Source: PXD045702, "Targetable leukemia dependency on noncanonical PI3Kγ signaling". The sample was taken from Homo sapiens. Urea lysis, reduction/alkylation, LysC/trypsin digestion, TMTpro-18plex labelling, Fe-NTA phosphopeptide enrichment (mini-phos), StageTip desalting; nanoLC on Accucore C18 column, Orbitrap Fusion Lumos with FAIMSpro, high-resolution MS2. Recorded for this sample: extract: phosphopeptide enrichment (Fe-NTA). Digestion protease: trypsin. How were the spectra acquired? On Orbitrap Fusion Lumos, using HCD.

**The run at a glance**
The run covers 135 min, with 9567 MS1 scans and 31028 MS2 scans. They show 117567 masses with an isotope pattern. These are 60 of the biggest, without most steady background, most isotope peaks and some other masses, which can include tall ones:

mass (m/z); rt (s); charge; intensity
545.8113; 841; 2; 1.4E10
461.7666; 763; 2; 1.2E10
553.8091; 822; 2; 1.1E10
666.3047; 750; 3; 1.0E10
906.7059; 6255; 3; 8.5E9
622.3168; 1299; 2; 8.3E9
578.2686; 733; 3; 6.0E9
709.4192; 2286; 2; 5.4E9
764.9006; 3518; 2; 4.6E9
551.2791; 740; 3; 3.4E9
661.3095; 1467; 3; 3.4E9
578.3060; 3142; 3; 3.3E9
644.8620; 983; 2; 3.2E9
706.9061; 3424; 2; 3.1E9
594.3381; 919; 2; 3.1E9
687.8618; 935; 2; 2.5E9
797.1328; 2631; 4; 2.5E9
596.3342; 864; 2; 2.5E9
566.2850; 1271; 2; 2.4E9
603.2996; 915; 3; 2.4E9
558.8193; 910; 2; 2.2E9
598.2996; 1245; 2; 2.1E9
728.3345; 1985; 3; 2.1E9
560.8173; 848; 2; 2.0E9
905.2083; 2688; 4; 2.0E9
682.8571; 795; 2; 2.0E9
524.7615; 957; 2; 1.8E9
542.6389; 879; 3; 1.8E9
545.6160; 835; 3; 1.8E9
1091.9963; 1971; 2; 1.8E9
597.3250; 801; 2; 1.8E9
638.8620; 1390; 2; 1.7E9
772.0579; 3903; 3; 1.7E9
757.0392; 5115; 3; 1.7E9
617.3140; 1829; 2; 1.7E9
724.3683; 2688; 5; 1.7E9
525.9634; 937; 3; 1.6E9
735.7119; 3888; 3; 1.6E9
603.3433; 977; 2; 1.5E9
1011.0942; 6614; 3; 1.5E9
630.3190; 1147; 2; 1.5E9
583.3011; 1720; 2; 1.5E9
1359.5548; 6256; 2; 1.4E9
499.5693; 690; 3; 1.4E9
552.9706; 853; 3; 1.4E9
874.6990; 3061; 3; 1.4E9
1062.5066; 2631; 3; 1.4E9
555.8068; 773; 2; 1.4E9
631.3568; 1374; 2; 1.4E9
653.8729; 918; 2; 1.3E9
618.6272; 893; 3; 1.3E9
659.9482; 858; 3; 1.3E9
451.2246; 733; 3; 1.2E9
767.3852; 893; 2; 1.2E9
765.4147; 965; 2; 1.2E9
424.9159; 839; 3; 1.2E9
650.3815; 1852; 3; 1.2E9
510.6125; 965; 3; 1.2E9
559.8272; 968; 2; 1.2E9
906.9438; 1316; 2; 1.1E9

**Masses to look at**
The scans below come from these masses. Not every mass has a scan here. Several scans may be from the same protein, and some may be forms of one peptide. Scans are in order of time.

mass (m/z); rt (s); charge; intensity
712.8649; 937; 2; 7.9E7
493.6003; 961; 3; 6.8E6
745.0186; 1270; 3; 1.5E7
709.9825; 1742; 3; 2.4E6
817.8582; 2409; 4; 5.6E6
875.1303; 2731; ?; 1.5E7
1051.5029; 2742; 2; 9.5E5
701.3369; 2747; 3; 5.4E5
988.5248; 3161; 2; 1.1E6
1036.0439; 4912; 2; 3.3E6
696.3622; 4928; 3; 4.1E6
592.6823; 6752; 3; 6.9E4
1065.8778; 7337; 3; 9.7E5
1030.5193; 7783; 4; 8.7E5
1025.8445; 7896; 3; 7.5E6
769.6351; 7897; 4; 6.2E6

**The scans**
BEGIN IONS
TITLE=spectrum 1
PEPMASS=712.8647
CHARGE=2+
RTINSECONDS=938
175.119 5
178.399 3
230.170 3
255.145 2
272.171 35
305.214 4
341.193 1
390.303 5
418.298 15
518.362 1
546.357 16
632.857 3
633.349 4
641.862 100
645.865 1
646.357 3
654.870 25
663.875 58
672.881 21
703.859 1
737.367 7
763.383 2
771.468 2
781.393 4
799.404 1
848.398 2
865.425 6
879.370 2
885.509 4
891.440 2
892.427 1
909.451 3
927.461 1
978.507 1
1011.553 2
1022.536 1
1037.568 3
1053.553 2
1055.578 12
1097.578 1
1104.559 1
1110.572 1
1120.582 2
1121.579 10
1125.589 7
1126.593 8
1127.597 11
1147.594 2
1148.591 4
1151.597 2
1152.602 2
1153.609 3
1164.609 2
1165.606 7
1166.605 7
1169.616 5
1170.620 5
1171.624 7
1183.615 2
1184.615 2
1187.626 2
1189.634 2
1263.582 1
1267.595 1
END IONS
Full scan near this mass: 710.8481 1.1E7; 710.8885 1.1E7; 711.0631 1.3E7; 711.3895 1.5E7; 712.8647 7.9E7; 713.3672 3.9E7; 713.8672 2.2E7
Assignment: [+304.2071]-IQPAGNTS[+79.9663]PR
Conf.: near certain
Peak identities:
663.88,p-H3PO4++
272.17,y2
546.36,b2
418.30,b1
1055.58,b8-H3PO4
175.12,y1
390.30,a1
781.39,y8-H3PO4
885.51,b6
305.21,cleaved tag
909.45,y9-H3PO4
879.37,y8
255.15,y2-NH3
771.47,b5
703.86,p-H2O++
518.36,a2
341.19,y3-H3PO4

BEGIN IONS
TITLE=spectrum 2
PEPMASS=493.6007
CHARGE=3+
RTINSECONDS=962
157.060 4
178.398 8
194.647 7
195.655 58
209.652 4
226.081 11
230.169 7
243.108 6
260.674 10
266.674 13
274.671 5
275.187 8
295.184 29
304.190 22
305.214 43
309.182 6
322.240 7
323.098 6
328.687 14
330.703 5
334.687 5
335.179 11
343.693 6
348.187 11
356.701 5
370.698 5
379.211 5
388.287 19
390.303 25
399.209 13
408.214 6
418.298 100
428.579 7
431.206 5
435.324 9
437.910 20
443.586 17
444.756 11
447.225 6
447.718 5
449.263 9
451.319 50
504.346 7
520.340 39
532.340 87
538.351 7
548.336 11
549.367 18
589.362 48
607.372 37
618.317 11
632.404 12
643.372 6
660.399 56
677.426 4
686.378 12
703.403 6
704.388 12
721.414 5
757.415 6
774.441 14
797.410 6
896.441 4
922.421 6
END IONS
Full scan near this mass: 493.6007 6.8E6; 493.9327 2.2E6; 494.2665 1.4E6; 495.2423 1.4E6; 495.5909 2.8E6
Assignment: [+304.2071]-INQNSS[+79.9663]K[+304.2071]
Conf.: near certain
Peak identities:
418.30,b1
532.34,b2
660.40,b3
451.32,y1
305.21,cleaved tag
520.34,y2-H3PO4
607.37,y3-H3PO4
390.30,a1
304.19,y3-H3PO4++
774.44,b4
632.40,a3
618.32,y2
260.67,y2-H3PO4++
504.35,a2
757.42,b4-NH3
643.37,b3-NH3
243.11,int NQ
721.41,y4-H3PO4

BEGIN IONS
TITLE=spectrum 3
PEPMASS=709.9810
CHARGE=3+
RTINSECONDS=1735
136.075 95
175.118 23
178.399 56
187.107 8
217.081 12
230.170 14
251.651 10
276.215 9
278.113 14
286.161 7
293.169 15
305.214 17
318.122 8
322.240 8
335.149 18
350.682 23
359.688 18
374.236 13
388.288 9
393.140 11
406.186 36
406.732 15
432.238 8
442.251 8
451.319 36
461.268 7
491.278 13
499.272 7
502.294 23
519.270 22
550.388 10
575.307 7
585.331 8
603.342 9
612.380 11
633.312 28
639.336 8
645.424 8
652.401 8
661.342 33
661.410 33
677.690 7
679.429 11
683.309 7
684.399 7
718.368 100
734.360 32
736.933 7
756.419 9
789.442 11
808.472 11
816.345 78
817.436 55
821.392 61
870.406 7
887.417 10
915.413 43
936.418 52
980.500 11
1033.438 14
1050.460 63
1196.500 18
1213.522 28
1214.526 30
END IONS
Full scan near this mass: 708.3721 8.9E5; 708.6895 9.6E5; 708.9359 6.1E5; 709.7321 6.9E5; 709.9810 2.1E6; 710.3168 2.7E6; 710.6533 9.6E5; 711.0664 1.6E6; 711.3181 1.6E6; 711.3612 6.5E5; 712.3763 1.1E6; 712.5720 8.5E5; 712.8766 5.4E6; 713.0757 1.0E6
Assignment: [+304.2071]-S[+79.9663]QTDVYNDSTNLAC[+57.0215]R
Conf.: near certain
Peak identities:
718.37,b4-H3PO4
136.08,Imm-Y
816.35,b4
1050.46,y9
821.39,y7
817.44,b5-H3PO4
936.42,y8
915.41,b5
406.19,y3
734.36,y6
1214.53,y10 isotope
1213.52,y10
633.31,y5
502.29,b2-H3PO4
175.12,y1
519.27,y4
335.15,y2
1196.50,y10-NH3
305.21,cleaved tag
1033.44,y9-NH3
278.11,int YN
217.08,int TD
980.50,b6-H3PO4
393.14,int YND
887.42,a5
603.34,b3-H3PO4
318.12,y2-NH3
683.31,b3-H2O

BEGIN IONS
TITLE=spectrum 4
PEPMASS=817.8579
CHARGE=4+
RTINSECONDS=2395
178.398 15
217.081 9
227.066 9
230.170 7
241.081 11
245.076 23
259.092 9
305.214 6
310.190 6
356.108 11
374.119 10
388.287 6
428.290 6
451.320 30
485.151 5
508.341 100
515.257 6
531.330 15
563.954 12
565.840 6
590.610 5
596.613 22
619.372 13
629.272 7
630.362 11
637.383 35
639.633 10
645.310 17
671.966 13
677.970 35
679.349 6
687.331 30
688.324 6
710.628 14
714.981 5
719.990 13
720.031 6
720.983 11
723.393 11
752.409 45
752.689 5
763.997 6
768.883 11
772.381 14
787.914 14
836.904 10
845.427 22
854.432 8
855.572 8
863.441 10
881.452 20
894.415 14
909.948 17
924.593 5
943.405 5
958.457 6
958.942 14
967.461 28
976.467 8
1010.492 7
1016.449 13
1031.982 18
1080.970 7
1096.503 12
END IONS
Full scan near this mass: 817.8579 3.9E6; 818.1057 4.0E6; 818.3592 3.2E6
Assignment: [+304.2071]-RLPALS[+79.9663]HS[+79.9663]EGEEDEDEEEDEGK[+304.2071]
Conf.: near certain
Peak identities:
508.34,y2
752.41,y4
637.38,y3
451.32,y1
245.08,int ED
881.45,y5
531.33,b7-H3PO4++
772.38,b11-H3PO4++
894.42,b13-H3PO4++
958.94,b14-H3PO4++
710.63,b15+++
619.37,y3-H2O
1016.45,b15-H3PO4++
241.08,int EE-H2O
356.11,int EED-H2O
836.90,b12-H3PO4++
374.12,int EED
863.44,y5-H2O
217.08,int ED-CO
227.07,int ED-H2O
259.09,int EE
855.57,b5
629.27,b13+++
1010.49,y6
1080.97,b16-H3PO4++
428.29,b5++
305.21,cleaved tag
679.35,b9-H3PO4++
310.19,y3-H2O++
943.41,b13++
924.59,b6-H3PO4

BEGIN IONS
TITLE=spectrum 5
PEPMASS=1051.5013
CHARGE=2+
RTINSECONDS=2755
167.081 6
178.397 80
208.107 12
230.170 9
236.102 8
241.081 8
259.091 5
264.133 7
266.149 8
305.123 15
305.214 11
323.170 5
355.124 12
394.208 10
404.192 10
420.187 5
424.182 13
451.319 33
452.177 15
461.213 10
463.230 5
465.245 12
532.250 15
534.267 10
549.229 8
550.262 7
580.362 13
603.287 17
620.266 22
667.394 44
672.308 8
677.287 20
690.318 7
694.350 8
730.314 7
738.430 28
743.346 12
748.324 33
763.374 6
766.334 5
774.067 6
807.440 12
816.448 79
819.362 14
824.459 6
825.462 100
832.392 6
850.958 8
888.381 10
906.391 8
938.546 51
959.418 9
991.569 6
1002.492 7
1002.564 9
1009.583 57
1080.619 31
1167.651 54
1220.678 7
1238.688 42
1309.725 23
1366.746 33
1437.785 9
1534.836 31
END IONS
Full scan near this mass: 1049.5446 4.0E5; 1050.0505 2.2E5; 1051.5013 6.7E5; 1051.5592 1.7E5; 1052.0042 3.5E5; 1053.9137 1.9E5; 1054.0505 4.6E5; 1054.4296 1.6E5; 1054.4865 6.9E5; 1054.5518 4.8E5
Assignment: [+42.0106]-SSSS[+79.9663]PPAGAASAAISASEK[+304.2071]
Conf.: very likely
Peak identities:
825.46,y5
816.45,y15++
1009.58,y7
1167.65,y9
938.55,y6
667.39,y3
1238.69,y10
1366.75,y12
451.32,y1
1080.62,y8
1534.84,y14
738.43,y4
1309.73,y11
580.36,y2
465.25,int PPAGAA
305.21,cleaved tag
394.21,int PPAGA
1437.79,y13
850.96,y16-H3PO4++
266.15,int PPA
1220.68,y10-H2O
991.57,y7-H2O
323.17,int PPAG
766.33,b9-H3PO4

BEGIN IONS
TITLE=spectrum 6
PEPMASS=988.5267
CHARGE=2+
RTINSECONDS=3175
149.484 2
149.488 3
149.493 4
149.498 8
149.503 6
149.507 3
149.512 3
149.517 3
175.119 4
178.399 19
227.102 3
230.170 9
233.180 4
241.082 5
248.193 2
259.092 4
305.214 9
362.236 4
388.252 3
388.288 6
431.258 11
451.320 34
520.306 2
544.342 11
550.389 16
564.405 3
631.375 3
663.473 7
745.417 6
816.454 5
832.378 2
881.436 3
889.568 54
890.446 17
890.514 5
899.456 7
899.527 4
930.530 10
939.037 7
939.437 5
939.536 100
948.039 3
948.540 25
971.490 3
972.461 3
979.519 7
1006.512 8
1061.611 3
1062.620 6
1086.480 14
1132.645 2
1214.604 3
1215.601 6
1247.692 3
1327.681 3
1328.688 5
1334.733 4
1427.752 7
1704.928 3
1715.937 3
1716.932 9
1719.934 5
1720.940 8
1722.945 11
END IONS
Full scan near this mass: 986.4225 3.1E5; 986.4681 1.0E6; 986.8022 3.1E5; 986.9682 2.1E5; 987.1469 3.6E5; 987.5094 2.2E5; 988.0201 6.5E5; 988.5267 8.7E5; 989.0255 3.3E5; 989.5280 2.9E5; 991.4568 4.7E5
Assignment: [+304.2071]-GS[+79.9663]LSNAGDPEIVK[+304.2071] selected as M+1
Conf.: very likely
Alternatives: [+304.2071]-GSLS[+79.9663]NAGDPEIVK[+304.2071] selected as M+1, long shot
Positional isomers that this scan does not fully resolve.
Peak identities (top candidate):
939.54,p-H3PO4++ isotope
889.57,y5
451.32,y1
550.39,y2
1086.48,b8
431.26,b2-H3PO4
544.34,b3-H3PO4
305.21,cleaved tag
663.47,y3
939.04,p-H3PO4++
979.52,p-NH3++
1215.60,b10-H3PO4 isotope
1062.62,y7 isotope
745.42,b5-H3PO4
816.45,b6-H3PO4
1328.69,b11-H3PO4 isotope
362.24,b1
1214.60,b10-H3PO4
631.38,b4-H3PO4
1061.61,y7
1327.68,b11-H3PO4
1132.65,y8

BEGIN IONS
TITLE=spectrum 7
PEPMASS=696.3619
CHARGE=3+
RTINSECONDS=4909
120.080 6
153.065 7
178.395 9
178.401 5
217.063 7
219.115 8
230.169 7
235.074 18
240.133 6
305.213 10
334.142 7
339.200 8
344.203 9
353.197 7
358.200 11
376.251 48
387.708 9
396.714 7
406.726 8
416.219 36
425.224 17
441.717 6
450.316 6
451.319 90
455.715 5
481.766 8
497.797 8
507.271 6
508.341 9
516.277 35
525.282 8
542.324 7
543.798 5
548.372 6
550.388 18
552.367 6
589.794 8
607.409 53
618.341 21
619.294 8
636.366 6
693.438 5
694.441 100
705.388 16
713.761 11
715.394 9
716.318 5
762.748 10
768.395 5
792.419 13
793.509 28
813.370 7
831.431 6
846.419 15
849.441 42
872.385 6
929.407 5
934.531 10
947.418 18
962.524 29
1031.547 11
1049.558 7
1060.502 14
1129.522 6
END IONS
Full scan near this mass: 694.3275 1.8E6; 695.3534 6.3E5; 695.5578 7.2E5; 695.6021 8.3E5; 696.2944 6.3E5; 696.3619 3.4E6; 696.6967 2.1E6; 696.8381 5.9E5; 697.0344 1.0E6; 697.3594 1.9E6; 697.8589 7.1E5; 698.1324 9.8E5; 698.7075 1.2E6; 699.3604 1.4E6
Assignment: [+304.2071]-APS[+79.9663]YSGLSM[+15.9949]VSGVK[+304.2071]
Conf.: near certain
Peak identities:
694.44,y4
451.32,y1
607.41,y3
376.25,b1
849.44,b6-H3PO4
962.52,b7-H3PO4
793.51,y5
235.07,int SM[+15.9949]
550.39,y2
947.42,b6
705.39,b4-H3PO4
1060.50,b7
792.42,b5-H3PO4
305.21,cleaved tag
715.39,y11-H2O++
1049.56,b8-H3PO4
334.14,int SM[+15.9949]V
217.06,int SM[+15.9949]-H2O
542.32,b3-H3PO4
1129.52,b8-H2O
872.39,b5-H2O
929.41,b6-H2O

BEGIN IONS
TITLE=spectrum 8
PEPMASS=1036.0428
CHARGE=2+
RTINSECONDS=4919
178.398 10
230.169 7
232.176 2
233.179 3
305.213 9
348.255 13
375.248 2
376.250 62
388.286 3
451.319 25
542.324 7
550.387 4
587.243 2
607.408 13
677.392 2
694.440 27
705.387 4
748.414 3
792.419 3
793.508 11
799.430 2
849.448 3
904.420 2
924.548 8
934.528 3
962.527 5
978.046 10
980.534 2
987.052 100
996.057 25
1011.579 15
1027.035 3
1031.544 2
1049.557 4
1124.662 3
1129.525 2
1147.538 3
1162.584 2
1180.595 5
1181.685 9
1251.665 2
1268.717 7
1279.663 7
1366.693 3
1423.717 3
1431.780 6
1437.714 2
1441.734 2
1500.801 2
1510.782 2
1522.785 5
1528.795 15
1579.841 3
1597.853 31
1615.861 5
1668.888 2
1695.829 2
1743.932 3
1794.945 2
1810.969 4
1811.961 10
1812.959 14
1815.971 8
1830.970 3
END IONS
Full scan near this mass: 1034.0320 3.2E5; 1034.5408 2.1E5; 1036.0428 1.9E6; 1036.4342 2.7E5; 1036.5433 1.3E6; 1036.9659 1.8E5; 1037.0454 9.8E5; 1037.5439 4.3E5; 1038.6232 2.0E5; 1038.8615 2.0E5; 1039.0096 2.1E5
Against scan 7, the neutral mass is about 15.99 Da lighter. Recurring here: that scan's b1, y1, y2, y3, y4 and y5.
Assignment: [+304.2071]-APS[+79.9663]YSGLSMVSGVK[+304.2071]
Conf.: near certain
Peak identities:
987.05,p-H3PO4++
376.25,b1
1597.85,y13-H3PO4
694.44,y4
451.32,y1
1011.58,y7
348.26,a1
607.41,y3
793.51,y5
305.21,cleaved tag
1181.69,y9
924.55,y6
1279.66,b10-H3PO4
542.32,b3-H3PO4
1268.72,y10
1431.78,y11
1180.60,b9-H3PO4
1522.79,b13-H3PO4
962.53,b7-H3PO4
705.39,b4-H3PO4
1049.56,b8-H3PO4
550.39,y2
792.42,b5-H3PO4
849.45,b6-H3PO4
1366.69,b11-H3PO4
1147.54,b8
1423.72,b12-H3PO4
1124.66,y8
1027.04,p-H2O++
1500.80,y12-H3PO4
1129.53,b8-H2O
1695.83,y13
799.43,y13-H3PO4++

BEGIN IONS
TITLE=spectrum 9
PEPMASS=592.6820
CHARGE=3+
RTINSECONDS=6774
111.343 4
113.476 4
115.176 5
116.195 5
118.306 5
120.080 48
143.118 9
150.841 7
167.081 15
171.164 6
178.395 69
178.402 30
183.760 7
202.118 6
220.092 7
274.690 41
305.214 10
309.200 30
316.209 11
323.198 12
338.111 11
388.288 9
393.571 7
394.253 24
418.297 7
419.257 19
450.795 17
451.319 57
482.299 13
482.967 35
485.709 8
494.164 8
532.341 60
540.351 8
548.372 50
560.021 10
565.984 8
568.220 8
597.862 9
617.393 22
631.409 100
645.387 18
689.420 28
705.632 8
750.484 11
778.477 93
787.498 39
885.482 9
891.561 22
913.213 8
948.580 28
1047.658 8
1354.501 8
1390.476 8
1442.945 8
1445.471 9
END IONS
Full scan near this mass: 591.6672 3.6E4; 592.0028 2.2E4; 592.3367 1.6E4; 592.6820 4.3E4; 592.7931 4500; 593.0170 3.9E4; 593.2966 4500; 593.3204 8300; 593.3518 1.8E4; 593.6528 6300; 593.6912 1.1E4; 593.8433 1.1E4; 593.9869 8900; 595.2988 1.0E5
Assignment: [+304.2071]-NLVFLGIS[+79.9663]PK[+304.2071]
Conf.: near certain
Peak identities:
631.41,b3
778.48,b4
532.34,b2
451.32,y1
548.37,y2
120.08,Imm-F
274.69,y2++
787.50,y5-H3PO4
309.20,y3-H3PO4++
948.58,b6
394.25,y5-H3PO4++
891.56,b5
617.39,y3-H3PO4
419.26,b1
450.80,y6-H3PO4++
750.48,a4
338.11,int GIS[+79.9663]
560.02,p-H3PO4+++
305.21,cleaved tag
885.48,y5
1047.66,y7-H3PO4

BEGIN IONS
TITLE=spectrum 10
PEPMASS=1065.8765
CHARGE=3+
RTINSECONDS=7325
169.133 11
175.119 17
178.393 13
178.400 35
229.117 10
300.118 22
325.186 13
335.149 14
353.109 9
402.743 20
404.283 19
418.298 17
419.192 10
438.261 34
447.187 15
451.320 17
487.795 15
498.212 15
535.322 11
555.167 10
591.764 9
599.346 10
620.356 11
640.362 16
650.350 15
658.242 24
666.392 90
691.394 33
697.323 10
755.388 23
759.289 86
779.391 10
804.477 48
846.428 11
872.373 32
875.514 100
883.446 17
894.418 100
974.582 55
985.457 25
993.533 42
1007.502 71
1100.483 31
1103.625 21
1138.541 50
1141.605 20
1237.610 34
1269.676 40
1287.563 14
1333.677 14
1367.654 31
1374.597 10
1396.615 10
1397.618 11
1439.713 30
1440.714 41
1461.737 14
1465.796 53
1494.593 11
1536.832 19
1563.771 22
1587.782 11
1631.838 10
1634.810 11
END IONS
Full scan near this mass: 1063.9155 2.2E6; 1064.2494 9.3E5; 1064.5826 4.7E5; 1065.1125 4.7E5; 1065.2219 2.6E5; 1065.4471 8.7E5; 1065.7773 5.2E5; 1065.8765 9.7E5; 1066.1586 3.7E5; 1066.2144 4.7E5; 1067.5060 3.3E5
Assignment: [+304.2071]-LSDALAVEDDQVAPVPLNVVETS[+79.9663]SSVR selected as M+1
Conf.: long shot
Alternatives: [+304.2071]-LSDALAVEDDQVAPVPLNVVET[+79.9663]SSSVR selected as M+1, long shot; [+304.2071]-LSDALAVEDDQVAPVPLNVVETSS[+79.9663]SVR selected as M+1, long shot; [+304.2071]-LSDALAVEDDQVAPVPLNVVETSSS[+79.9663]VR selected as M+1, long shot
Positional isomers that this scan does not fully resolve.
Peak identities (top candidate):
875.51,b6
974.58,b7
1465.80,y14-H3PO4
804.48,b5
1269.68,y12-H3PO4
691.39,b4
1367.65,y12
1563.77,y14
1103.63,b8
1536.83,y15-H3PO4
418.30,b1
175.12,y1
1333.68,b10
1461.74,b11
325.19,int PLN
846.43,y8-H3PO4
1634.81,y15
620.36,b3
1631.84,b13

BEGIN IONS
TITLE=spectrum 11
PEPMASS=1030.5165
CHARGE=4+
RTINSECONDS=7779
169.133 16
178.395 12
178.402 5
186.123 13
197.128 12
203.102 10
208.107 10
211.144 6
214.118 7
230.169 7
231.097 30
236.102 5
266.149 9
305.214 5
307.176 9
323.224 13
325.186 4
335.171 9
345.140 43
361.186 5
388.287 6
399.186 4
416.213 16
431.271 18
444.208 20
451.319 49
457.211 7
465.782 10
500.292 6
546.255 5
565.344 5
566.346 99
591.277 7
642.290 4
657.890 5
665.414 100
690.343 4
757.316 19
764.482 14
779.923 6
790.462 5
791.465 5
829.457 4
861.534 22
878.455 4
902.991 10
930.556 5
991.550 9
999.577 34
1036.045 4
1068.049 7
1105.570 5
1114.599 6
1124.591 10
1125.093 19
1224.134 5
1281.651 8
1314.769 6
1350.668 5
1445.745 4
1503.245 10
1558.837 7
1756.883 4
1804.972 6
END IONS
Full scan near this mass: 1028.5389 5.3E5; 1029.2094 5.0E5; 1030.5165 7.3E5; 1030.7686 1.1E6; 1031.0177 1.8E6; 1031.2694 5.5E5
Assignment: [+304.2071]-TENVFVDEPLIHATTYIPLMDNADSS[+79.9663]PVVDK[+304.2071]
Conf.: very likely
Peak identities:
665.41,y3
566.35,y2
451.32,y1
861.53,y5
1125.09,b17++ isotope
431.27,y5++
169.13,int PV-CO
764.48,y4
186.12,int NV-CO
197.13,int PV
1124.59,b17++
203.10,int TT
465.78,y6-H3PO4++
214.12,int NV
1068.05,b16++
457.21,int PLMD
211.14,int PL
305.21,cleaved tag
361.19,int NVF
930.56,y6-H3PO4
642.29,int PLMDNA
878.46,b5-NH3

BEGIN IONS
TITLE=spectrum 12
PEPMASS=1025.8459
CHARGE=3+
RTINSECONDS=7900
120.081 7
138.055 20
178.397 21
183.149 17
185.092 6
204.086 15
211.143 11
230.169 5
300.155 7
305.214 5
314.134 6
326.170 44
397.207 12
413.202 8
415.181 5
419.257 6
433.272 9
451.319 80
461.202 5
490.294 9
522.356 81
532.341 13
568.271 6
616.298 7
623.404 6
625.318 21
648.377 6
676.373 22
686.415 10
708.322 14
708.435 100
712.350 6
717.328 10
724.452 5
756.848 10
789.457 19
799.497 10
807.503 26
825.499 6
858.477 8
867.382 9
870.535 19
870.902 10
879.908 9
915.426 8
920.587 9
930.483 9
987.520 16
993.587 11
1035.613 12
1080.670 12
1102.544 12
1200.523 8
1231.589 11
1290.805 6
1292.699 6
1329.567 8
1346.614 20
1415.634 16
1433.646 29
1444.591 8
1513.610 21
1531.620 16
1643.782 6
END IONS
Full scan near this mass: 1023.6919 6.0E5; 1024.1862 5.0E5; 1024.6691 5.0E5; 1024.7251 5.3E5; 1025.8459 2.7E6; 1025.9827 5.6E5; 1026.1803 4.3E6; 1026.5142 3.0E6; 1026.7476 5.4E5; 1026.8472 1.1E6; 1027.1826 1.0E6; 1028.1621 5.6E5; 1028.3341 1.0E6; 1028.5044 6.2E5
Assignment: [+304.2071]-GAGWLS[+79.9663]EDEDSPLDALDLVWAK[+304.2071]
Conf.: near certain
Peak identities:
708.44,y3
522.36,y2
451.32,y1
326.17,int PLD
1433.65,b11-H3PO4
807.50,y4
676.37,b4
1513.61,b11-H2O
625.32,int PLDALD
1346.61,b10-H3PO4
789.46,b5
183.15,int PL-CO
1531.62,b11
987.52,b7-H3PO4
397.21,int PLDA
1102.54,b8-H3PO4
1035.61,y6
211.14,int PL
1231.59,b9-H3PO4
433.27,b2
490.29,b3
920.59,y5
413.20,int DSPL
858.48,b6-H3PO4
1329.57,b9
1200.52,b8
1444.59,b10
300.16,int LDA
1643.78,b13-H3PO4
648.38,a4
185.09,int SP
415.18,int DALD
305.21,cleaved tag

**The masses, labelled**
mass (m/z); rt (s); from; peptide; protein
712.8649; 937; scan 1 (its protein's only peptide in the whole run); [+304.2071]-IQPAGNTS[+79.9663]PR; CSNK1E (rests on one peptide)
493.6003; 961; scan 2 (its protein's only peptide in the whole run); [+304.2071]-INQNSS[+79.9663]K[+304.2071]; THUMPD3 (rests on one peptide)
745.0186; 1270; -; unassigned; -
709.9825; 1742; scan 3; [+304.2071]-S[+79.9663]QTDVYNDSTNLAC[+57.0215]R; SPAST
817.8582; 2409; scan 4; [+304.2071]-RLPALS[+79.9663]HS[+79.9663]EGEEDEDEEEDEGK[+304.2071]; BRPF1
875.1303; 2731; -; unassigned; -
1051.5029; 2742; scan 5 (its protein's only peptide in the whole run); [+42.0106]-SSSS[+79.9663]PPAGAASAAISASEK[+304.2071]; PPP2R5A (rests on one peptide)
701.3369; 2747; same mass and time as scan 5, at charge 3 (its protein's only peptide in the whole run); [+42.0106]-SSSS[+79.9663]PPAGAASAAISASEK[+304.2071]; PPP2R5A (rests on one peptide)
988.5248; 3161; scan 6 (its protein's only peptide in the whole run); [+304.2071]-GS[+79.9663]LSNAGDPEIVK[+304.2071] selected as M+1 (site uncertain); NRDC (rests on one peptide)
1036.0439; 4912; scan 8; [+304.2071]-APS[+79.9663]YSGLSMVSGVK[+304.2071]; SPAST
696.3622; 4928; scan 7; [+304.2071]-APS[+79.9663]YSGLSM[+15.9949]VSGVK[+304.2071]; SPAST
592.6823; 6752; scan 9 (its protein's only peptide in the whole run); [+304.2071]-NLVFLGIS[+79.9663]PK[+304.2071]; ZNF616 (rests on one peptide)
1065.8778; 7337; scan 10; [+304.2071]-LSDALAVEDDQVAPVPLNVVETS[+79.9663]SSVR selected as M+1 (site uncertain); KTN1
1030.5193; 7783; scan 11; [+304.2071]-TENVFVDEPLIHATTYIPLMDNADSS[+79.9663]PVVDK[+304.2071]; KTN1
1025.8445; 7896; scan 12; [+304.2071]-GAGWLS[+79.9663]EDEDSPLDALDLVWAK[+304.2071]; BRPF1
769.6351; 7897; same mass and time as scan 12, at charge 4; [+304.2071]-GAGWLS[+79.9663]EDEDSPLDALDLVWAK[+304.2071]; BRPF1

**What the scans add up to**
- Scans 3, 7 and 8: 2 peptides of Spastin (SPAST, Q9UBP0). These scans cover residues 207-221 and 266-279 of its 616 residues.
- Scans 4 and 12: 2 peptides of Peregrin (BRPF1, P55201). These scans cover residues 455-476 and 1071-1092 of its 1214 residues.
- Scans 10 and 11: 2 peptides of Kinectin (KTN1, Q86UP2). These scans cover residues 86-112 and 218-248 of its 1357 residues.